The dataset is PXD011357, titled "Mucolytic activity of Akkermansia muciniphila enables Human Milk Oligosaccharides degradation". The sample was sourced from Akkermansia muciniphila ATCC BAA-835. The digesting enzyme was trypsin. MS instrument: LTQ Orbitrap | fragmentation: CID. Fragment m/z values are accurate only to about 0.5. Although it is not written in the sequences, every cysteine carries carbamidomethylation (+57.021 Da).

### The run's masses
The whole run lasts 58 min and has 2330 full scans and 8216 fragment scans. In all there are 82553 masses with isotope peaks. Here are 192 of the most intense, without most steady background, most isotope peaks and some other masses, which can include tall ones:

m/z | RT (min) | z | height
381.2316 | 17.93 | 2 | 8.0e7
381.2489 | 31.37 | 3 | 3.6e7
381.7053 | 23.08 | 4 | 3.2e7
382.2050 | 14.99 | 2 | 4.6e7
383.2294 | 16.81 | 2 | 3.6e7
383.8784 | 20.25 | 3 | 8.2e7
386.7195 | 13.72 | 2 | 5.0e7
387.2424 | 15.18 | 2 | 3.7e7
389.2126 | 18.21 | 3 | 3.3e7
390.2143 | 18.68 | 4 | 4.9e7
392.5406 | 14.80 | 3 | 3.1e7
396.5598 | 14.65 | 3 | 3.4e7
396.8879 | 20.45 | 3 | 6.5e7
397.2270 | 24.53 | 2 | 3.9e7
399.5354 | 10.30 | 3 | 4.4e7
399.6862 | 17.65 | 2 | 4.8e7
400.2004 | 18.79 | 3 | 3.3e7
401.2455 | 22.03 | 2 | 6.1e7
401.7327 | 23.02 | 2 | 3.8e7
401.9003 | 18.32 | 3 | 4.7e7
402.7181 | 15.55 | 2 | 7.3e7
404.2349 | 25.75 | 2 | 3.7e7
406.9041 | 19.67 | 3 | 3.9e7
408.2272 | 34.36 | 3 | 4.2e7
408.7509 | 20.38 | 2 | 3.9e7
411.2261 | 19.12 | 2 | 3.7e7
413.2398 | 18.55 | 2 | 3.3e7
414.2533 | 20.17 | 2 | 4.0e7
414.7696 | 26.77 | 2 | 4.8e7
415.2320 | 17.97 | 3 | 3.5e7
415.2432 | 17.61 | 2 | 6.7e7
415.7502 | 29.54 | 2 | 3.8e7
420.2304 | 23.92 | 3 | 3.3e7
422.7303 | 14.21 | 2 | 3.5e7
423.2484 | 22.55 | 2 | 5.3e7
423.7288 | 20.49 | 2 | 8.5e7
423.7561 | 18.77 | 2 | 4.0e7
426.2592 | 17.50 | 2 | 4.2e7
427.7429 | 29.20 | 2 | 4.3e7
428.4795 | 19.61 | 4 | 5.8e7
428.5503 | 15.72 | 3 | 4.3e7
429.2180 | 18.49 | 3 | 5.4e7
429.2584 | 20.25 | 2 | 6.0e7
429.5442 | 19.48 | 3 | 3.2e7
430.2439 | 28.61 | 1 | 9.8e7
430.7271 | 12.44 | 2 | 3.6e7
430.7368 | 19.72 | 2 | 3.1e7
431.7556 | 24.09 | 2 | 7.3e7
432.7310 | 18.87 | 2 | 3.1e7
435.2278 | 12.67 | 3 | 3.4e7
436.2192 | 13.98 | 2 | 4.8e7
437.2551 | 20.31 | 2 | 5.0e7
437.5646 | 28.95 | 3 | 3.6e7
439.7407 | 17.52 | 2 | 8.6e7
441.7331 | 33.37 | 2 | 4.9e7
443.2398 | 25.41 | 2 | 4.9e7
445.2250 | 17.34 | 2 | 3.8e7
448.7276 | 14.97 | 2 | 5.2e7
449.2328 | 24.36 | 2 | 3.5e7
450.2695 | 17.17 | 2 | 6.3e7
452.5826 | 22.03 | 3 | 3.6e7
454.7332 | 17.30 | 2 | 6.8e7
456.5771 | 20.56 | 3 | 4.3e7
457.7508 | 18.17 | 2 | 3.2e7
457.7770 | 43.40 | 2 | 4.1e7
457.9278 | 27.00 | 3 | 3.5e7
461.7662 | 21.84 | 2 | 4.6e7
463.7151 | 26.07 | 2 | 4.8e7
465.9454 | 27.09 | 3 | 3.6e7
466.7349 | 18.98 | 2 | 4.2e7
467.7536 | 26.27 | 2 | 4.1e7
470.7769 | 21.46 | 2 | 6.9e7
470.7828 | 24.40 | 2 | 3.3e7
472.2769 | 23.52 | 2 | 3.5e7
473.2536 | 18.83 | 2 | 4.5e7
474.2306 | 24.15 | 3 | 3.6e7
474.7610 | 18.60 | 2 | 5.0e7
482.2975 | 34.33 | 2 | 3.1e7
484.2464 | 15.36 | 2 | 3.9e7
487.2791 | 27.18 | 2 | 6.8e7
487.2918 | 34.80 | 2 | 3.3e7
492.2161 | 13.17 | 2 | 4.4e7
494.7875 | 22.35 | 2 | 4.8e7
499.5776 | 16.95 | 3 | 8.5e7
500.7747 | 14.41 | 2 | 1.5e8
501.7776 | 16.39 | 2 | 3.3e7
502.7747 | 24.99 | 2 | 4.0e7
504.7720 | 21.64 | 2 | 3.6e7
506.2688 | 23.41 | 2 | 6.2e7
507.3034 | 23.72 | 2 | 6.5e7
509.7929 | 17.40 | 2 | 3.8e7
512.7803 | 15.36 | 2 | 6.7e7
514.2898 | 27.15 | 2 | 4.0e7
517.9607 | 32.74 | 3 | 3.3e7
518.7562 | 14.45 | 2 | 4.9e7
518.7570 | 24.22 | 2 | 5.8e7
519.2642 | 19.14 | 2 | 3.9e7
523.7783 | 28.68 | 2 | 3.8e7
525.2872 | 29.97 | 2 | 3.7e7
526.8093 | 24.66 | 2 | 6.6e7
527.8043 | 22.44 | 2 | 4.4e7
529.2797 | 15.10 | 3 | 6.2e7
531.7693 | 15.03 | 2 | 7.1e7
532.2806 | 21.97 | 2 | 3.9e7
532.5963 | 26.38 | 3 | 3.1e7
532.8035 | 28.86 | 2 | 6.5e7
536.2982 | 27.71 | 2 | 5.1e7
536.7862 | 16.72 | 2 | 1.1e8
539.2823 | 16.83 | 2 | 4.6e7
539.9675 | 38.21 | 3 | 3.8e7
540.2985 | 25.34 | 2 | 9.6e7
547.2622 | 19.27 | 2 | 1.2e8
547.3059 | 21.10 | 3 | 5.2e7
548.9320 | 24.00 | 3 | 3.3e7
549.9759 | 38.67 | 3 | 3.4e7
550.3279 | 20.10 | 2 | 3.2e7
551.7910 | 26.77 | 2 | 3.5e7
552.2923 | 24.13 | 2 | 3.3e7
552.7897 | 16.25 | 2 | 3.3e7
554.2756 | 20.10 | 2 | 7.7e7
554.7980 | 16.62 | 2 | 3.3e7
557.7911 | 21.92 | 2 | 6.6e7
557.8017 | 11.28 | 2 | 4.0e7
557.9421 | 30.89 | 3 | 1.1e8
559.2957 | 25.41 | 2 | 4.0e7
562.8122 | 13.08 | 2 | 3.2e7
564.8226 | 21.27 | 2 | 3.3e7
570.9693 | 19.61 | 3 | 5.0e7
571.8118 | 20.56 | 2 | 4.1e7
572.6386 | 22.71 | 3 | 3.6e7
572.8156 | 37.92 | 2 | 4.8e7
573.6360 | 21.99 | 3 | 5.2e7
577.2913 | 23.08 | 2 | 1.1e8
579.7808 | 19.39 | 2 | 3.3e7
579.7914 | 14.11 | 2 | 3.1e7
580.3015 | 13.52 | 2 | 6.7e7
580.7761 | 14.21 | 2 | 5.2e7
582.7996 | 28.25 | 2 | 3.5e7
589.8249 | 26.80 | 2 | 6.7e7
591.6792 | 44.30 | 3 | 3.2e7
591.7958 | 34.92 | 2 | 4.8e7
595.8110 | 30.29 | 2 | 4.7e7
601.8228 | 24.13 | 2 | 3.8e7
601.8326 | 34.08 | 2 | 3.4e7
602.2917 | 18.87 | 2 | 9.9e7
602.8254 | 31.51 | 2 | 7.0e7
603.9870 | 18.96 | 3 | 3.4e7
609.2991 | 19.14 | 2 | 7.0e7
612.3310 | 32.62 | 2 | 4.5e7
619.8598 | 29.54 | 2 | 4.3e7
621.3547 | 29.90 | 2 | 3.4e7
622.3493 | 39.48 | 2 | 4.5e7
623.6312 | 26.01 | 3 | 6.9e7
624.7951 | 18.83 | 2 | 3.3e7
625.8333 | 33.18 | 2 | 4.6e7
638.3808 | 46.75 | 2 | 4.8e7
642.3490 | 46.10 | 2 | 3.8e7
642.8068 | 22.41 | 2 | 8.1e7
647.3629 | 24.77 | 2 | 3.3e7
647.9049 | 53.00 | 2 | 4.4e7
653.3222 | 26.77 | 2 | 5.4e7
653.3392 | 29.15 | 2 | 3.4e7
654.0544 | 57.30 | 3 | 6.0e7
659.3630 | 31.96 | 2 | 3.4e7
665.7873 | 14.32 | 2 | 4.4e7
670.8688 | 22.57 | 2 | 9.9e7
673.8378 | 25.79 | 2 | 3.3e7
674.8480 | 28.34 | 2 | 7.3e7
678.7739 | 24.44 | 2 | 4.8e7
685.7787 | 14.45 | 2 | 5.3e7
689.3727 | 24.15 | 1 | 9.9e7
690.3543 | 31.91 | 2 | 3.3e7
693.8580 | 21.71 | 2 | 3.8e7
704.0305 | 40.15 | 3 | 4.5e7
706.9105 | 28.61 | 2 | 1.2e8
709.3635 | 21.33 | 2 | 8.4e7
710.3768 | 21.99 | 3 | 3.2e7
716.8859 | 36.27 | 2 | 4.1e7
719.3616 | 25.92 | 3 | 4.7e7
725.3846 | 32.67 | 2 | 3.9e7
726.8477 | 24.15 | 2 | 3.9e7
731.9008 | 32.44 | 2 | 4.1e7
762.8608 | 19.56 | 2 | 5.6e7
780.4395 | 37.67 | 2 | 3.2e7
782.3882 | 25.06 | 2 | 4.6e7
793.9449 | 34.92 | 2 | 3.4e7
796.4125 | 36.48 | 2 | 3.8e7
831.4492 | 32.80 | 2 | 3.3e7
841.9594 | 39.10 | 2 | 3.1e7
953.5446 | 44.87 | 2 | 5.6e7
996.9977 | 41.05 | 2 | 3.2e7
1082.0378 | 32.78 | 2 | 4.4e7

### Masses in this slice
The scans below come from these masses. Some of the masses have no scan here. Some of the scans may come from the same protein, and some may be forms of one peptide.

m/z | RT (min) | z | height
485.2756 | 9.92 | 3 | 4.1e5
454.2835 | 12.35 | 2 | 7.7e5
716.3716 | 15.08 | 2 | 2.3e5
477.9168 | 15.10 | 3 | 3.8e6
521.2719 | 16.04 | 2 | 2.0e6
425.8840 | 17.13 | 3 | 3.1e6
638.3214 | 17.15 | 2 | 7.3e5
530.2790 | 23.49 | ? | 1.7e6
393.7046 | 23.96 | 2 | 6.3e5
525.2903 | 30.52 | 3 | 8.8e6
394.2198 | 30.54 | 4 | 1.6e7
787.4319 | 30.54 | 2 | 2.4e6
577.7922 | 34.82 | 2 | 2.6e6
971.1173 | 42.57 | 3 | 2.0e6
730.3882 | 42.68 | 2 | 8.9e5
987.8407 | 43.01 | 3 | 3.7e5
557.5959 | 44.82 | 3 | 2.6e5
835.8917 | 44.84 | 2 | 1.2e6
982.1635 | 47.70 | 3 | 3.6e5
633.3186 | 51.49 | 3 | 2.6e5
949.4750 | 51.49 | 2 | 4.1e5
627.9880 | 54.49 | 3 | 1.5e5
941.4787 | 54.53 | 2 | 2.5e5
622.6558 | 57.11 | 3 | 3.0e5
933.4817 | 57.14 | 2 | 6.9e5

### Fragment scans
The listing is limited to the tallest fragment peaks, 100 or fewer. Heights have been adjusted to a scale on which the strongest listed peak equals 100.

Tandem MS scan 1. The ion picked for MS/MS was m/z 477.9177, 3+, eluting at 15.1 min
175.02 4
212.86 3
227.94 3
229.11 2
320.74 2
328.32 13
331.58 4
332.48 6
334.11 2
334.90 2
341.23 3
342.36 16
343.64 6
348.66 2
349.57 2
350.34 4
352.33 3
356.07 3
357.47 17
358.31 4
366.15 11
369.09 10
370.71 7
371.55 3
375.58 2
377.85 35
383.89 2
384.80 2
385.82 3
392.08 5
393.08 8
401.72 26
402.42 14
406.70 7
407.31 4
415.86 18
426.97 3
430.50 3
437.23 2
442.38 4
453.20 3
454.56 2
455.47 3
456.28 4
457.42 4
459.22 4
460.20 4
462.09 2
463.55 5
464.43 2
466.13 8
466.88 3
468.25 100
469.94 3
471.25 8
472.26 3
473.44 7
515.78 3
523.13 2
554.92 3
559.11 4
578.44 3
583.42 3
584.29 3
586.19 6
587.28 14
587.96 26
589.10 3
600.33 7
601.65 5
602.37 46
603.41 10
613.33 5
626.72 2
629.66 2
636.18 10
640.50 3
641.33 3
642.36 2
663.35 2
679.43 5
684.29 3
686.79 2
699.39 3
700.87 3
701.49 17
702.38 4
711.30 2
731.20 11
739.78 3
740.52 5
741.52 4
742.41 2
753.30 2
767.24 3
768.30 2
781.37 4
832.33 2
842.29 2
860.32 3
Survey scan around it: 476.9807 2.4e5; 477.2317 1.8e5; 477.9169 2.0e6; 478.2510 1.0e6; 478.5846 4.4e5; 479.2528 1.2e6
Likeliest peptide: RAKDEMVEANLR (prob. 99%)
Matched peaks: 328.32 (a_3), 342.36 (y_6-H2O++), 357.47 (b_6-H2O++), 366.15 (b_6++), 402.42 (y_3 or y_10+++), 415.86 (b_7++), 600.33 (b_5), 602.37 (y_5), 603.41 (y_5 isotope), 701.49 (y_6), 702.38 (y_6 isotope), 731.20 (b_6)

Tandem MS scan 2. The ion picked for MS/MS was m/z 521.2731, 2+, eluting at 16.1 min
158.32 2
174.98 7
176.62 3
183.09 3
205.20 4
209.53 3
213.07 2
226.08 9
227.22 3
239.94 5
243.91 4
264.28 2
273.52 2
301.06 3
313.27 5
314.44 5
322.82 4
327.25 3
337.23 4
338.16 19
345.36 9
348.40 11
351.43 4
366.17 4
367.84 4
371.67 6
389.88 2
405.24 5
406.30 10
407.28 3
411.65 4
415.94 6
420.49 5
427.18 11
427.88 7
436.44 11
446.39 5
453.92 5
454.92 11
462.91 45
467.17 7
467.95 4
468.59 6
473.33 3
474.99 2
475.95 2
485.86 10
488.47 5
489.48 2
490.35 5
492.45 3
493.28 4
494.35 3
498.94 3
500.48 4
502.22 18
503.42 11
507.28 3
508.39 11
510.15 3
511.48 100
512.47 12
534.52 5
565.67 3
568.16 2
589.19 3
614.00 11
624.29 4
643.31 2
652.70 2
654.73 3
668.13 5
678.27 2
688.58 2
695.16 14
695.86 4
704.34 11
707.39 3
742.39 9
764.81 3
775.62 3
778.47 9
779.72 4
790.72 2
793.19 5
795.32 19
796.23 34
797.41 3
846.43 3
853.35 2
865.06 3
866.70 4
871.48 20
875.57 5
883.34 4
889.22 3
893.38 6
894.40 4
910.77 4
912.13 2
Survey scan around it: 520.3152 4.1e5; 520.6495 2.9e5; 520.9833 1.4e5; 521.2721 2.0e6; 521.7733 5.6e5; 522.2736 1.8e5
Likeliest peptide: AVEKFEYR (prob. 99%)
Matched peaks: 338.16 (y_2), 427.18 (y_6-H2O++), 436.44 (y_6++), 467.17 (y_3), 485.86 (y_7++), 704.34 (b_6), 742.39 (y_5), 853.35 (y_6-H2O), 871.48 (y_6)

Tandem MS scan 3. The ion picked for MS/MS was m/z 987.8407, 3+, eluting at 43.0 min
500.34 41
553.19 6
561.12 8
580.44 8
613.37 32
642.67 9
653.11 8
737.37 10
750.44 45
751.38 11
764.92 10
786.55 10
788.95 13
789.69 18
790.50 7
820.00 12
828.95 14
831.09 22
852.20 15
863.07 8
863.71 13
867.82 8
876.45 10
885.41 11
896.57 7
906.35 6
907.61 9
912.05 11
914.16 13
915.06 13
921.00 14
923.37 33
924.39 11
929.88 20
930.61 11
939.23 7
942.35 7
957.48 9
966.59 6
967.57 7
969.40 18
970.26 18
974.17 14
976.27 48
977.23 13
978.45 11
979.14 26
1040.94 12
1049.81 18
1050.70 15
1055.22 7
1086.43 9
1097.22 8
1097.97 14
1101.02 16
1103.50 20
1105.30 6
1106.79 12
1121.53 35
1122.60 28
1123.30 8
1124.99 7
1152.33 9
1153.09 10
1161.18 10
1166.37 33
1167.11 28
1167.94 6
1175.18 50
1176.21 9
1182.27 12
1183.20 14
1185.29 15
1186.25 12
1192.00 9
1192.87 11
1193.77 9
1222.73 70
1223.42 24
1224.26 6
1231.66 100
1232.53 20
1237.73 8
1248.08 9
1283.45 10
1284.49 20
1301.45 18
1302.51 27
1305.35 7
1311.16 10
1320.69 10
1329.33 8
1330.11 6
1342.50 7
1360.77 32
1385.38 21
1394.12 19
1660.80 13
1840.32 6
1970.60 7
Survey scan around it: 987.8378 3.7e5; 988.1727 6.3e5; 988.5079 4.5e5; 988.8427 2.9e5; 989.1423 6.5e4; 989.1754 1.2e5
Likeliest peptide: QLVQEYGREPTPEEIAEEIHLPVER (prob. 99%)
Matched peaks: 500.34 (y_4), 580.44 (b_5-H2O), 613.37 (y_5), 750.44 (y_6), 751.38 (y_6 isotope), 788.95 (y_20+++), 820.00 (b_14-H2O++), 828.95 (b_14++), 831.09 (y_14++), 876.45 (b_15-H2O++), 885.41 (b_15++), 907.61 (y_23+++), 912.05 (b_16-H2O++), 921.00 (b_16++ or y_16-H2O++), 929.88 (y_16++ or b_24+++), 957.48 (b_8-NH3), 1040.94 (b_18-H2O++), 1101.02 (y_19++), 1103.50 (b_9), 1106.79 (b_19++), 1121.53 (y_9), 1122.60 (y_9 isotope), 1175.18 (b_20++), 1222.73 (b_21-H2O++), 1231.66 (b_21++), 1311.16 (y_22++), 1320.69 (b_23-H2O++), 1360.77 (y_23++), 1385.38 (b_24-H2O++), 1394.12 (b_24++), 1660.80 (y_14)

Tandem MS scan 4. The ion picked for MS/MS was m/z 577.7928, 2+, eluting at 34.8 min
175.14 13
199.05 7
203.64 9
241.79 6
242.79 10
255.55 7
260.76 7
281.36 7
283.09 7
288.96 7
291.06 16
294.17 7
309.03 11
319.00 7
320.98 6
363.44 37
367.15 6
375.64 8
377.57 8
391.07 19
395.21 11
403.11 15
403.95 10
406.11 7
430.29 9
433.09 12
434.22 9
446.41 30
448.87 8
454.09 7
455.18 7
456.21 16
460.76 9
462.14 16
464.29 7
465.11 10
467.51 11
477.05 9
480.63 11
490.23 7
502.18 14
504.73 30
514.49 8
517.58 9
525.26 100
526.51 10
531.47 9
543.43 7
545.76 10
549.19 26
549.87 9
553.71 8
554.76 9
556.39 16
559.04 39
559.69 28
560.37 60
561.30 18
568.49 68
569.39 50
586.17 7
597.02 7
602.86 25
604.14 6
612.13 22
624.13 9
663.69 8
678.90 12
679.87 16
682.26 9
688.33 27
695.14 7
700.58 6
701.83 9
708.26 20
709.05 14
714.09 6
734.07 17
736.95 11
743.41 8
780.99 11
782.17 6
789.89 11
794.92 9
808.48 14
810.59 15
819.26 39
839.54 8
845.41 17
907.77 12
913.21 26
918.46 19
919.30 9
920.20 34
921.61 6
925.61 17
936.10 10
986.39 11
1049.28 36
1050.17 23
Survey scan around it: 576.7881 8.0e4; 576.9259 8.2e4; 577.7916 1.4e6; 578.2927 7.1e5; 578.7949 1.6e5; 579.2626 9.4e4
Likeliest peptide: IKGFLEMTES (prob. 99%)
Matched peaks: 319.00 (y_3-NH3), 446.41 (b_4), 448.87 (y_4-H2O), 525.26 (b_9++), 559.04 (b_5), 568.49 (precursor-H2O++), 688.33 (b_6), 819.26 (b_7), 913.21 (y_8), 920.20 (b_8), 1049.28 (b_9), 1050.17 (b_9 isotope)

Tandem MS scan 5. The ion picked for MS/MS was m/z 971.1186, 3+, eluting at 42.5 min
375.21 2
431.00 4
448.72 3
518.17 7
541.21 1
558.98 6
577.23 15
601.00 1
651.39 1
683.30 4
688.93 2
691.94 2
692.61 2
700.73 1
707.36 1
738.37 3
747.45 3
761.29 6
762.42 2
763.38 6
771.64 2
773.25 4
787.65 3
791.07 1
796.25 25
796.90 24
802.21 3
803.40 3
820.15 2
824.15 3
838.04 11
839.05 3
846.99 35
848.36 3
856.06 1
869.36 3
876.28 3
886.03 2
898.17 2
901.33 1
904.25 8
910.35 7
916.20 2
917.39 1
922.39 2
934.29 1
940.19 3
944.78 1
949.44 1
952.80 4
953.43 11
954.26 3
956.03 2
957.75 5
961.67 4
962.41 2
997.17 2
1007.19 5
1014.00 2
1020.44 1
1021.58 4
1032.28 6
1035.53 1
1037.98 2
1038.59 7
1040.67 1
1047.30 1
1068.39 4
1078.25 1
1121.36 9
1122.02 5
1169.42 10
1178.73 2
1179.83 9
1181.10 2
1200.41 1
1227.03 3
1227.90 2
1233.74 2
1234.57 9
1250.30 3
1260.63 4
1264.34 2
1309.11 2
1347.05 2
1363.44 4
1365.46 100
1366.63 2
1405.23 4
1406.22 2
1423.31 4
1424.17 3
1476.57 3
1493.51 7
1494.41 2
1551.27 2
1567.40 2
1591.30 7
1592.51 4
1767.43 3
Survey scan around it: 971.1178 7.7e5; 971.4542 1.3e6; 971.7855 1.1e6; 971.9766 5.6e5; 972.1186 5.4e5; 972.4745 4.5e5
Likeliest peptide: MAQQPISLQAPVGDSDDTSFGDFIEDK (prob. 90%)
Matched peaks: 796.25 (y_14++), 869.36 (b_8), 953.43 (y_8-NH3), 954.26 (y_8-NH3 isotope), 1068.39 (b_10), 1169.42 (y_22-H2O++), 1178.73 (y_22++), 1227.03 (y_23++)

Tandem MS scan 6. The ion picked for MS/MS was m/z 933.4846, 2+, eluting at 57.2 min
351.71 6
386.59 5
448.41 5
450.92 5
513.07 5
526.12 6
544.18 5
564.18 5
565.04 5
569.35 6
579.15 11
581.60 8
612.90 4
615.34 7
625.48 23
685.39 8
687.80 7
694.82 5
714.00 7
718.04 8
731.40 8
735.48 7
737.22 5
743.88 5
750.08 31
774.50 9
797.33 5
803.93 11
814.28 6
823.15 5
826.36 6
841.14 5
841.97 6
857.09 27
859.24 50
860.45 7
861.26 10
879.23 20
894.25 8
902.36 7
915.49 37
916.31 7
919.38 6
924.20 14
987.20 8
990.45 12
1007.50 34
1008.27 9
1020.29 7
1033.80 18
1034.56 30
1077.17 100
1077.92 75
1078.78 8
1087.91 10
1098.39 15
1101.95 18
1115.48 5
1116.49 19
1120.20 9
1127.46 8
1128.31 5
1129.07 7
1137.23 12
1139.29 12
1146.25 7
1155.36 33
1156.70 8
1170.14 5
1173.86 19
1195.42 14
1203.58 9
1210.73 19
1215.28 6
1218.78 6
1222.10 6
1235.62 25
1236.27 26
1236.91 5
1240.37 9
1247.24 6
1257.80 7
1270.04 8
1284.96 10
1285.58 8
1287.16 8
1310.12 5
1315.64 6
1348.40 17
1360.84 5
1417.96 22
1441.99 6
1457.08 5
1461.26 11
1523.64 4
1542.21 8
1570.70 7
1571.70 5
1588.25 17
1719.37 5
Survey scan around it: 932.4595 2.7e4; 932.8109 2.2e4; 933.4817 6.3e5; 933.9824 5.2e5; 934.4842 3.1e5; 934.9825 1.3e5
Likeliest peptide: GLSFLDLIQEGNMGLMK (prob. 99%)
Matched peaks: 579.15 (y_5), 615.34 (b_6-H2O), 731.40 (y_13++), 750.08 (y_7), 859.24 (b_8), 861.26 (y_8-H2O), 879.23 (y_8), 924.20 (precursor-H2O++), 987.20 (b_9), 1007.50 (y_9), 1098.39 (b_10-H2O), 1116.49 (b_10), 1120.20 (y_10), 1155.36 (b_11-H2O), 1348.40 (y_12), 1570.70 (b_15-H2O)

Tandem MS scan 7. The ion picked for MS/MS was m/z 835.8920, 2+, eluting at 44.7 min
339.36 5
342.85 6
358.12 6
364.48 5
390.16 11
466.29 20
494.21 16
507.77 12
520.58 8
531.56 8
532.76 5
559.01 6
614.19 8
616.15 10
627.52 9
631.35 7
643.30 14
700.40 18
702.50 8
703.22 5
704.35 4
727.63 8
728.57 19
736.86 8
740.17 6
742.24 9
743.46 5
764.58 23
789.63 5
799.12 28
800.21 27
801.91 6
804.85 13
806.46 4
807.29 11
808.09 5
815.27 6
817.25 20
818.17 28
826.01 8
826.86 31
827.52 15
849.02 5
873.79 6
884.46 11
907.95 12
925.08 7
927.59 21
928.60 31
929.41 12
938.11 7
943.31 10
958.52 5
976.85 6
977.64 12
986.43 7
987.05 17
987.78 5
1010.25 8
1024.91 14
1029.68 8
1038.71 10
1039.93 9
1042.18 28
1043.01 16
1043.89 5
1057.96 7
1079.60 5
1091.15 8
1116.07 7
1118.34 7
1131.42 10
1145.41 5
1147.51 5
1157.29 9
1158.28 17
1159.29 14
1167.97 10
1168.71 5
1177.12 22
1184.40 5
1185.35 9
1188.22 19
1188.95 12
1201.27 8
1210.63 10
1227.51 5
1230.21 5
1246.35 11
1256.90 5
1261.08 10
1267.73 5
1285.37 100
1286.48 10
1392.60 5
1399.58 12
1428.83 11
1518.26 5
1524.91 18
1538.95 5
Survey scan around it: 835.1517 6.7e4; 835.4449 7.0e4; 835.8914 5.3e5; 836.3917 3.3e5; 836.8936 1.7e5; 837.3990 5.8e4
Likeliest peptide: AAENPMEEASFSFLK (prob. 99%)
Matched peaks: 358.12 (a_4), 390.16 (y_3-NH3), 494.21 (y_4), 614.19 (b_6), 643.30 (y_11++), 700.40 (y_12++), 799.12 (y_7), 826.86 (precursor-H2O++), 925.08 (b_9-H2O), 928.60 (y_8), 929.41 (y_8 isotope), 943.31 (b_9), 1188.22 (y_10), 1246.35 (b_12-H2O), 1285.37 (y_11), 1286.48 (y_11 isotope), 1399.58 (y_12)

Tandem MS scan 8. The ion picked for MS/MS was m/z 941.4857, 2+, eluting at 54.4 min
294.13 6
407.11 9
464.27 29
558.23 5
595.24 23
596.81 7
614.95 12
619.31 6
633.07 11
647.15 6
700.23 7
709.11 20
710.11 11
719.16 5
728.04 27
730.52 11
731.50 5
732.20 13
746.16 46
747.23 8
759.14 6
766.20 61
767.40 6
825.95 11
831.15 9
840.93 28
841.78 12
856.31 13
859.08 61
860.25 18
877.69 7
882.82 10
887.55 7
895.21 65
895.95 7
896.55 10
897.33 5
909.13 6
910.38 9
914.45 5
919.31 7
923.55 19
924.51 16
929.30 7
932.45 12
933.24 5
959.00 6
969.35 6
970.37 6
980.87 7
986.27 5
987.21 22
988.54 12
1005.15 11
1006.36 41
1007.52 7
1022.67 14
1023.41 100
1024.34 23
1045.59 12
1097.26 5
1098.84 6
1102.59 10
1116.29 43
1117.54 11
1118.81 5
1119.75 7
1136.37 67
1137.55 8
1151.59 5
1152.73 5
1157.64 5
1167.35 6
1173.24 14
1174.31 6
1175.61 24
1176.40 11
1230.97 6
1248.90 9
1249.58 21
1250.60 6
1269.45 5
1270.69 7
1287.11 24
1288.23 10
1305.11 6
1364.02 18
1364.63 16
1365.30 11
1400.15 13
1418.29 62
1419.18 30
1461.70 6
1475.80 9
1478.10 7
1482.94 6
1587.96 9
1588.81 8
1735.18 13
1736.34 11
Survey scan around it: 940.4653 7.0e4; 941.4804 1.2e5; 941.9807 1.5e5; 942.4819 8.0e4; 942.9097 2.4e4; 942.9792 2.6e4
Against scan 6, the neutral mass is about 16.00 Da heavier. The peaks in common include scan 6's b_8, b_9 and b_10. Moved by the same mass: scan 6's y_5 to 595.24, y_7 to 766.20, y_8 to 895.21, y_9 to 1023.41, y_10 to 1136.37.
Likeliest peptide: GLSFLDLIQEGNMGLM[Oxidation]K (prob. 90%)
Matched peaks: 294.13 (y_2), 407.11 (y_3), 464.27 (y_4), 595.24 (y_5), 633.07 (b_6), 709.11 (y_6), 710.11 (y_6 isotope), 728.04 (b_7-H2O), 746.16 (b_7), 747.23 (b_7 isotope), 766.20 (y_7), 856.31 (y_15++), 859.08 (b_8), 860.25 (b_8 isotope), 895.21 (y_8), 932.45 (precursor-H2O++), 969.35 (b_9-H2O), 987.21 (b_9), 1006.36 (y_9-NH3), 1007.52 (y_9-NH3 isotope), 1023.41 (y_9), 1024.34 (y_9 isotope), 1116.29 (b_10), 1136.37 (y_10), 1137.55 (y_10 isotope), 1173.24 (b_11), 1174.31 (b_11 isotope), 1249.58 (y_11), 1250.60 (y_11 isotope), 1269.45 (b_12-H2O), 1364.63 (y_12), 1418.29 (b_13), 1419.18 (b_13 isotope), 1475.80 (b_14)

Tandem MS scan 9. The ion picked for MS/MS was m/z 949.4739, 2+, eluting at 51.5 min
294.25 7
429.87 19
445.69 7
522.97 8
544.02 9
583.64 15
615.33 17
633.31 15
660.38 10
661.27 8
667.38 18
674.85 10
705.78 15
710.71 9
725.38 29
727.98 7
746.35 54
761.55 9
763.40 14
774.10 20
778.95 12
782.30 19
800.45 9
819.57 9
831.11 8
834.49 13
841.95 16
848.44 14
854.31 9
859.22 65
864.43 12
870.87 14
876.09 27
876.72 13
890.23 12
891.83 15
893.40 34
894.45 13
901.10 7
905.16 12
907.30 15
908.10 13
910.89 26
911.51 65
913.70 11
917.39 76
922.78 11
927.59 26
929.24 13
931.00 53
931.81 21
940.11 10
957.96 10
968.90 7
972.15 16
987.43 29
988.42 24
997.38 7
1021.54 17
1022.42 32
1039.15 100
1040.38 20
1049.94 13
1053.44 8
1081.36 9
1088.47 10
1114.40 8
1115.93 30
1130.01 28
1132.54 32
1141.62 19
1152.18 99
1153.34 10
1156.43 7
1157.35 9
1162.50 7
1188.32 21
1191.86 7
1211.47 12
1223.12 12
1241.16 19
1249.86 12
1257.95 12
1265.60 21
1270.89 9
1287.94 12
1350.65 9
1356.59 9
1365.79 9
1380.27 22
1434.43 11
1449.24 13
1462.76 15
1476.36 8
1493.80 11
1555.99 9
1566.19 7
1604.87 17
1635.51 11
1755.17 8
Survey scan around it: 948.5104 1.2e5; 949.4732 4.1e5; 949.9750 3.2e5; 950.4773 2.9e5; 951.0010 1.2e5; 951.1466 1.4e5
Against scan 8, this peptide measures about 15.98 Da heavier. Shared peaks include that scan's b_6, b_7, b_8, b_9 and y_2. Shifted by that mass: scan 8's b_13 to 1434.43, y_6 to 725.38, y_7 to 782.30, y_8 to 911.51, y_9 to 1039.15.
Likeliest peptide: GLSFLDLIQEGNM[Oxidation]GLM[Oxidation]K (prob. 99%)
Matched peaks: 294.25 (y_2), 615.33 (b_6-H2O), 633.31 (b_6), 725.38 (y_6), 746.35 (b_7), 782.30 (y_7), 859.22 (b_8), 864.43 (y_15++), 911.51 (y_8), 987.43 (b_9), 1022.42 (y_9-NH3), 1039.15 (y_9), 1152.18 (y_10), 1153.34 (y_10 isotope), 1156.43 (b_11-NH3), 1265.60 (y_11), 1434.43 (b_13), 1493.80 (y_13), 1604.87 (b_15)

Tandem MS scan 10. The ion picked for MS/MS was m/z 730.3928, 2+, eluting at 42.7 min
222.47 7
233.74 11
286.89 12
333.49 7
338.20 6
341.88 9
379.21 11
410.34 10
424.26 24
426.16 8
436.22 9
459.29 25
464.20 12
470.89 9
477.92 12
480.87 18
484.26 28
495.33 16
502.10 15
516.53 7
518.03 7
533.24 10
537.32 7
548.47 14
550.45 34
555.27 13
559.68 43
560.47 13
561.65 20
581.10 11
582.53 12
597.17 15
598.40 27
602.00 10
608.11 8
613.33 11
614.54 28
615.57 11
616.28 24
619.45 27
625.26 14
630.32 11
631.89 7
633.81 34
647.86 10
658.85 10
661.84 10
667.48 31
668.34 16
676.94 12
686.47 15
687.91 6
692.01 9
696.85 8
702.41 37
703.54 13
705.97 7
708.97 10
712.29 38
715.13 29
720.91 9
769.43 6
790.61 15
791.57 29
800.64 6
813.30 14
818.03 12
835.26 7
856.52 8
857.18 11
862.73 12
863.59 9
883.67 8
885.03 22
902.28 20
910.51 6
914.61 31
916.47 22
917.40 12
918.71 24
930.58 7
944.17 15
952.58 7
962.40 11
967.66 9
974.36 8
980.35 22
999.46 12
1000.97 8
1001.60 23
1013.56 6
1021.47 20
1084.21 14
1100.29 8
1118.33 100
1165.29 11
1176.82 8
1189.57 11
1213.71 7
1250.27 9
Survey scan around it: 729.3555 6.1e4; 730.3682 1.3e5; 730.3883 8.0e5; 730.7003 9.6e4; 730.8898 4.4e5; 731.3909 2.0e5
Likeliest peptide: no reliable match

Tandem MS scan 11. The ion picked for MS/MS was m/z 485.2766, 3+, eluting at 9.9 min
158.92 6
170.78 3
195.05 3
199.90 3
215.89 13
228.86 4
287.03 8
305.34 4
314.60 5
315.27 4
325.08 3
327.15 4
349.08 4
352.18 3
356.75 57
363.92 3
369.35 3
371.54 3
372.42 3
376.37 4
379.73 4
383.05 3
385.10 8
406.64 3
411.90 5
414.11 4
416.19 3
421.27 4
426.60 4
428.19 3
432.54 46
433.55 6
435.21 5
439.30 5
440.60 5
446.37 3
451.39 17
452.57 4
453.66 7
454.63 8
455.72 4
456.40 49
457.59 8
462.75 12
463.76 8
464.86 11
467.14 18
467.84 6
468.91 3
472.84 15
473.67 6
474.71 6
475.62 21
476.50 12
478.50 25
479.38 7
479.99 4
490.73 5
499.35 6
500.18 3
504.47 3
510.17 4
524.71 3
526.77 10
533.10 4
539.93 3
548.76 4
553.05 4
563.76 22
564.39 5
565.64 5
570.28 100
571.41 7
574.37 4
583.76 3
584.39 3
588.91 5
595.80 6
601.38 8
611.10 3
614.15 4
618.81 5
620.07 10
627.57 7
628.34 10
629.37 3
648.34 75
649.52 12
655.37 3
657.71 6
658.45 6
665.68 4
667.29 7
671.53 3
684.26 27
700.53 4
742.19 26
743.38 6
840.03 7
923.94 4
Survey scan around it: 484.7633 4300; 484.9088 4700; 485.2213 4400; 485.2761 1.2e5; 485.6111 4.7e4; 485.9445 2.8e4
Likeliest peptide: SAGVSKPDAGKPIAR (prob. 99%)
Matched peaks: 158.92 (b_2), 215.89 (b_3), 356.75 (y_7++), 432.54 (y_13+++), 456.40 (y_4 or y_14+++), 462.75 (y_9++), 526.77 (y_10++), 570.28 (y_11++), 584.39 (y_5), 620.07 (y_12++), 648.34 (y_13++), 684.26 (y_14++), 742.19 (b_8), 743.38 (b_8 isotope)

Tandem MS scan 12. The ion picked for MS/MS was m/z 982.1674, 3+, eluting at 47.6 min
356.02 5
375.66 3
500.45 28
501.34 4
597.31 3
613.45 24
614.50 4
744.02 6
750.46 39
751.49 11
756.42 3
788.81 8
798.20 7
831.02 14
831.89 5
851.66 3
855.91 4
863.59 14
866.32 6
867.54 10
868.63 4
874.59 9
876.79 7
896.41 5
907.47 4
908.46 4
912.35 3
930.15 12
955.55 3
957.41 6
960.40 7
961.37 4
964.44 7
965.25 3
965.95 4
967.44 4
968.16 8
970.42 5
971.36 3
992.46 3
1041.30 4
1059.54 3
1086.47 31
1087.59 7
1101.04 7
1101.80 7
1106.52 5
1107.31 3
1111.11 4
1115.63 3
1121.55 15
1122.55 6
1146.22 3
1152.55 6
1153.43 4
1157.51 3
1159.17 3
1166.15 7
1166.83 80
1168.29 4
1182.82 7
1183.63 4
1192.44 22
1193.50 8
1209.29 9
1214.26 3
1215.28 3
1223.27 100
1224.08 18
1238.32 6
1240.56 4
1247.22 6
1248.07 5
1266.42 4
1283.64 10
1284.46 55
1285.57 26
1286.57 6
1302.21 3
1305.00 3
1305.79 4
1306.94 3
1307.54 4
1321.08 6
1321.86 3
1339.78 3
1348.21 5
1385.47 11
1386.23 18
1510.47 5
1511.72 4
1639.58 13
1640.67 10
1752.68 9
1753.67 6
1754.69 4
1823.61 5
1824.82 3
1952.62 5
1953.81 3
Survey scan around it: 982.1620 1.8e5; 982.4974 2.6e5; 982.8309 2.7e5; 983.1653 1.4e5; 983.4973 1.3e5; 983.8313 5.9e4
Relative to scan 3, this peptide measures about 17.02 Da lighter. Shared peaks include scan 3's y_4, y_5, y_6, y_9, y_14++ and y_19++. Moved by the same mass, divided by the ion's charge: scan 3's b_9 to 1086.47, b_20++ to 1166.83, b_21++ to 1223.27, b_24++ to 1385.47.
Likeliest peptide: [Gln->pyro-Glu]-QLVQEYGREPTPEEIAEEIHLPVER (prob. 99%)
Matched peaks: 500.45 (y_4), 501.34 (y_4 isotope), 613.45 (y_5), 614.50 (y_5 isotope), 750.46 (y_6), 751.49 (y_6 isotope), 831.02 (y_14++), 863.59 (y_7), 874.59 (y_22+++), 930.15 (y_16++), 957.41 (b_8), 992.46 (y_8), 1086.47 (b_9), 1087.59 (b_9 isotope), 1101.04 (y_19++), 1121.55 (y_9), 1122.55 (y_9 isotope), 1166.83 (b_20++), 1182.82 (y_20++), 1192.44 (y_10), 1193.50 (y_10 isotope), 1223.27 (b_21++), 1247.22 (y_21++), 1284.46 (b_11), 1285.57 (b_11 isotope), 1305.79 (y_11), 1306.94 (y_11 isotope), 1321.08 (b_23++), 1385.47 (b_24++), 1639.58 (b_14), 1640.67 (b_14 isotope), 1752.68 (b_15), 1753.67 (b_15 isotope)

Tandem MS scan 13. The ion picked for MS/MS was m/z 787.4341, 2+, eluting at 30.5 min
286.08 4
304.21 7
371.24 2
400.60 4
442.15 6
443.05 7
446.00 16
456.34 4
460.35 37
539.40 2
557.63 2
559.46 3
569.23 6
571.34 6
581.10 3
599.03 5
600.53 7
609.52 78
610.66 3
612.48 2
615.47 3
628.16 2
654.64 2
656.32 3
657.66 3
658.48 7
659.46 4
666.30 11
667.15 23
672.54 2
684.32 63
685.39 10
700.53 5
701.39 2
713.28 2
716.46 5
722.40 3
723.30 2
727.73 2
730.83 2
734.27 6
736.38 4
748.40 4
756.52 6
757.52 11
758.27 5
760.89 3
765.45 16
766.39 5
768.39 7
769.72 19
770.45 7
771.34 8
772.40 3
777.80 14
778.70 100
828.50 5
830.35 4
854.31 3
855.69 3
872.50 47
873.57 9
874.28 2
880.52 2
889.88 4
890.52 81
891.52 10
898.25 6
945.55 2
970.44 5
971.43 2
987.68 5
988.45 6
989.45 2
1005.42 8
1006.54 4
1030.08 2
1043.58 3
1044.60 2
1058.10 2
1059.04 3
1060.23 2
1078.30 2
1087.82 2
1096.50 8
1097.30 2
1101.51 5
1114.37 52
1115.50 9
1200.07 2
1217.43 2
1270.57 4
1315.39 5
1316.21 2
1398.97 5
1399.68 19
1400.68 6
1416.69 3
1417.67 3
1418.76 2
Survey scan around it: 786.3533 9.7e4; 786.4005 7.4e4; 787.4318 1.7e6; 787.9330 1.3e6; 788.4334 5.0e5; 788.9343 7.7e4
Likeliest peptide: IKDVLDTLTDRER (prob. 99%)
Matched peaks: 286.08 (y_2-H2O), 304.21 (y_2), 442.15 (y_3-H2O), 446.00 (y_7++), 456.34 (b_4), 460.35 (y_3), 569.23 (b_5), 609.52 (y_10++), 666.30 (b_6-H2O), 667.15 (y_11++ or b_6-NH3), 684.32 (b_6), 685.39 (b_6 isotope), 757.52 (a_7), 768.39 (b_7-NH3), 771.34 (y_6-H2O), 778.70 (precursor-H2O++), 880.52 (b_8-H2O), 890.52 (y_7), 891.52 (y_7 isotope), 988.45 (y_8-NH3), 989.45 (y_8-NH3 isotope), 1005.42 (y_8), 1006.54 (y_8 isotope), 1096.50 (b_10-H2O), 1097.30 (b_10-H2O isotope), 1101.51 (y_9-NH3), 1114.37 (b_10), 1115.50 (b_10 isotope), 1270.57 (b_11), 1399.68 (b_12), 1400.68 (b_12 isotope)

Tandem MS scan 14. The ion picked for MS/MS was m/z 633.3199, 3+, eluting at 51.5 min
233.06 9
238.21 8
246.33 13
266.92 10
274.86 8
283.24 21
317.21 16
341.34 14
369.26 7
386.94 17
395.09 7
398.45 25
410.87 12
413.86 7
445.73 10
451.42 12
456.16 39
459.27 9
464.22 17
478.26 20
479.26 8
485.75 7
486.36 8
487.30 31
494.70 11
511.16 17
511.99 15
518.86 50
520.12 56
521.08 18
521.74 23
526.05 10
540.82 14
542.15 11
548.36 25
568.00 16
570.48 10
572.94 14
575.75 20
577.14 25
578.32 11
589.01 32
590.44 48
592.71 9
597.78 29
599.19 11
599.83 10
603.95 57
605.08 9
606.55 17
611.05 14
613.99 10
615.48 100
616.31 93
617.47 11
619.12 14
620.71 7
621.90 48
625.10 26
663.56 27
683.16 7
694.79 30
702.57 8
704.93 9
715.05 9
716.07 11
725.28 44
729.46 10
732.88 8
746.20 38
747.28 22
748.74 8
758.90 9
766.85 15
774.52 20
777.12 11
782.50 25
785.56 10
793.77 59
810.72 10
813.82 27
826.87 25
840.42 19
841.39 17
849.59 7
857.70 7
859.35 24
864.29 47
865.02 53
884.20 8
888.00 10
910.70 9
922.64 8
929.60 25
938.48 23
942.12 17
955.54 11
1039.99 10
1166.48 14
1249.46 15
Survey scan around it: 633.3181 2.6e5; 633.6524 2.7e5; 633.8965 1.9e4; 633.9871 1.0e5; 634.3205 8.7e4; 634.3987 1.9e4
Same neutral mass as scan 9, at another charge and at about the same time. Shared peaks include that scan's b_8, y_6, y_7 and y_15++.
Likeliest peptide: GLSFLDLIQEGNM[Oxidation]GLM[Oxidation]K (prob. 99%)
Matched peaks: 456.16 (y_8++), 464.22 (y_4), 520.12 (y_9++), 725.28 (y_6), 746.20 (b_14++ or b_7), 782.50 (y_7), 793.77 (b_15-H2O++), 859.35 (b_8), 864.29 (y_15++)

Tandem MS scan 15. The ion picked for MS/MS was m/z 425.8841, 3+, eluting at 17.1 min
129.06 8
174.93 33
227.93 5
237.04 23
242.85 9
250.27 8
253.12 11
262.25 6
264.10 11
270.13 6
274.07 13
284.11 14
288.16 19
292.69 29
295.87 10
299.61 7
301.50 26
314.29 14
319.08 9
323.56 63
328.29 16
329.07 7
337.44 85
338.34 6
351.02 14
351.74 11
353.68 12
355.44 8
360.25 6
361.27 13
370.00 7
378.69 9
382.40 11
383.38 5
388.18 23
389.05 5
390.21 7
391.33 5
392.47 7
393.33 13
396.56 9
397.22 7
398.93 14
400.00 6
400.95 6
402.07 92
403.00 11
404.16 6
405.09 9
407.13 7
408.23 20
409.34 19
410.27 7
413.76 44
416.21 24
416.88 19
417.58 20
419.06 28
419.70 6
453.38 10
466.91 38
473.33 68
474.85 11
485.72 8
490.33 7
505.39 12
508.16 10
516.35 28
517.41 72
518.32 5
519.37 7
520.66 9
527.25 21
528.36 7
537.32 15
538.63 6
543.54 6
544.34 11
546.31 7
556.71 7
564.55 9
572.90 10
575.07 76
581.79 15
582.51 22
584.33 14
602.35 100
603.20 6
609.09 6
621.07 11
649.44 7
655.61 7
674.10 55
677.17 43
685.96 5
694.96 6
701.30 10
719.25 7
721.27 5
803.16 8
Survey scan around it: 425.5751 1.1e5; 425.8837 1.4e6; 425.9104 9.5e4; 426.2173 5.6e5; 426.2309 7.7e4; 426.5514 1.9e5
Against scan 1, the neutral mass is about 156.10 Da lighter. The peaks in common include scan 1's y_6. Moved by the same mass, divided by the ion's charge: that scan's b_6 to 575.07 (b_5 here), b_7++ to 337.44 (b_6++ here).
Likeliest peptide: AKDEMVEANLR (prob. 99%)
Matched peaks: 174.93 (y_1), 288.16 (y_2 or b_5++), 301.50 (y_5++), 337.44 (b_6++), 351.02 (y_6++), 402.07 (y_3), 403.00 (y_3 isotope), 416.88 (y_7++), 473.33 (y_4), 538.63 (y_9++), 575.07 (b_5), 602.35 (y_5 or y_10++), 674.10 (b_6), 701.30 (y_6), 803.16 (b_7)

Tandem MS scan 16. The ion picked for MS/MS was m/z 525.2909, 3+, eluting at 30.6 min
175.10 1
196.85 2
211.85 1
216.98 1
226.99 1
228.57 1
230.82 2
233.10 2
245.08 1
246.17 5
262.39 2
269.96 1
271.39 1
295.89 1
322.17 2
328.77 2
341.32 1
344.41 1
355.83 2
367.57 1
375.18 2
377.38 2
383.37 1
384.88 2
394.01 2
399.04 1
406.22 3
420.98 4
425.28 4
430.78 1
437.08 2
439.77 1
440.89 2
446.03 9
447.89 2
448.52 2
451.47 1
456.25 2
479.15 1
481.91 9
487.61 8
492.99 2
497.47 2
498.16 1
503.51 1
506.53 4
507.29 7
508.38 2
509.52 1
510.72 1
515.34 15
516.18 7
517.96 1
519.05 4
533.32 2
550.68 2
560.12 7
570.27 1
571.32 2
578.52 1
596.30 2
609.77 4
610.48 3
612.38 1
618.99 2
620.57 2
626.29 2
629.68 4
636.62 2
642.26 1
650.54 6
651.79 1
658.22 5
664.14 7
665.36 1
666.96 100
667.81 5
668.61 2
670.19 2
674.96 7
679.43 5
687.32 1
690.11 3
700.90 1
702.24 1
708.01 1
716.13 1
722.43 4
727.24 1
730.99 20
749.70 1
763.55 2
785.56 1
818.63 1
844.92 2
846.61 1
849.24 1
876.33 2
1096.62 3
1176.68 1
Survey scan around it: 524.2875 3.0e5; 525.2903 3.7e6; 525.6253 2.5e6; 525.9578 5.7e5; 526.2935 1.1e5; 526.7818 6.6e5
Likeliest peptide: IKDVLDTLTDRER (prob. 99%)
Matched peaks: 230.82 (y_3++), 446.03 (y_7++), 456.25 (b_4), 481.91 (y_12-H2O+++), 487.61 (y_12+++), 560.12 (y_9++), 666.96 (y_11++), 730.99 (y_12++), 1096.62 (b_10-H2O)

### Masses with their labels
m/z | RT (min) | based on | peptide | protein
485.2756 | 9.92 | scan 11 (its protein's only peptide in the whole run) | SAGVSKPDAGKPIAR | Formylglycine-generating enzyme family protein (B2URM9) (rests on one peptide)
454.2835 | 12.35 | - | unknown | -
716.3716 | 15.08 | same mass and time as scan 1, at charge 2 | RAKDEMVEANLR | sigA
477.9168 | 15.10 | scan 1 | RAKDEMVEANLR | sigA
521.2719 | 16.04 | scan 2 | AVEKFEYR | sigA
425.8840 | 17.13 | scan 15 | AKDEMVEANLR | sigA
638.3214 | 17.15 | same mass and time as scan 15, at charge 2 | AKDEMVEANLR | sigA
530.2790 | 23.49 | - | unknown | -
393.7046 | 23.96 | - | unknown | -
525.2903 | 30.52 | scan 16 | IKDVLDTLTDRER | sigA
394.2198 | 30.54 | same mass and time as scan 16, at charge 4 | IKDVLDTLTDRER | sigA
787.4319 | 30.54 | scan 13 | IKDVLDTLTDRER | sigA
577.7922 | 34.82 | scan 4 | IKGFLEMTES | sigA
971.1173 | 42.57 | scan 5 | MAQQPISLQAPVGDSDDTSFGDFIEDK | sigA
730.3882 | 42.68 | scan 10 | unknown | -
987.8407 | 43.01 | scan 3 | QLVQEYGREPTPEEIAEEIHLPVER | sigA
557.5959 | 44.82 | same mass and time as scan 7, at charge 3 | AAENPMEEASFSFLK | sigA
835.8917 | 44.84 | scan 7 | AAENPMEEASFSFLK | sigA
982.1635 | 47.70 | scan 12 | [Gln->pyro-Glu]-QLVQEYGREPTPEEIAEEIHLPVER | sigA
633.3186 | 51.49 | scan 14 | GLSFLDLIQEGNM[Oxidation]GLM[Oxidation]K | sigA
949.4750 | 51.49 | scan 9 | GLSFLDLIQEGNM[Oxidation]GLM[Oxidation]K | sigA
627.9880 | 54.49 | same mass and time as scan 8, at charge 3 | GLSFLDLIQEGNMGLM[Oxidation]K | sigA
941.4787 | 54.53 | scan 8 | GLSFLDLIQEGNMGLM[Oxidation]K | sigA
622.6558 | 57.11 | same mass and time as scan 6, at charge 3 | GLSFLDLIQEGNMGLMK | sigA
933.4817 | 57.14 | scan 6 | GLSFLDLIQEGNMGLMK | sigA

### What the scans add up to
- Scans 1, 2, 3, 4, 5, 6, 7, 8, 9, 12, 13, 14, 15 and 16: 9 peptides of RNA polymerase sigma factor SigA (sigA, B2UM02). These scans cover residues 446-457, 470-494, 541-565, 572-613, 616-628 and 679-688 of its 688 residues.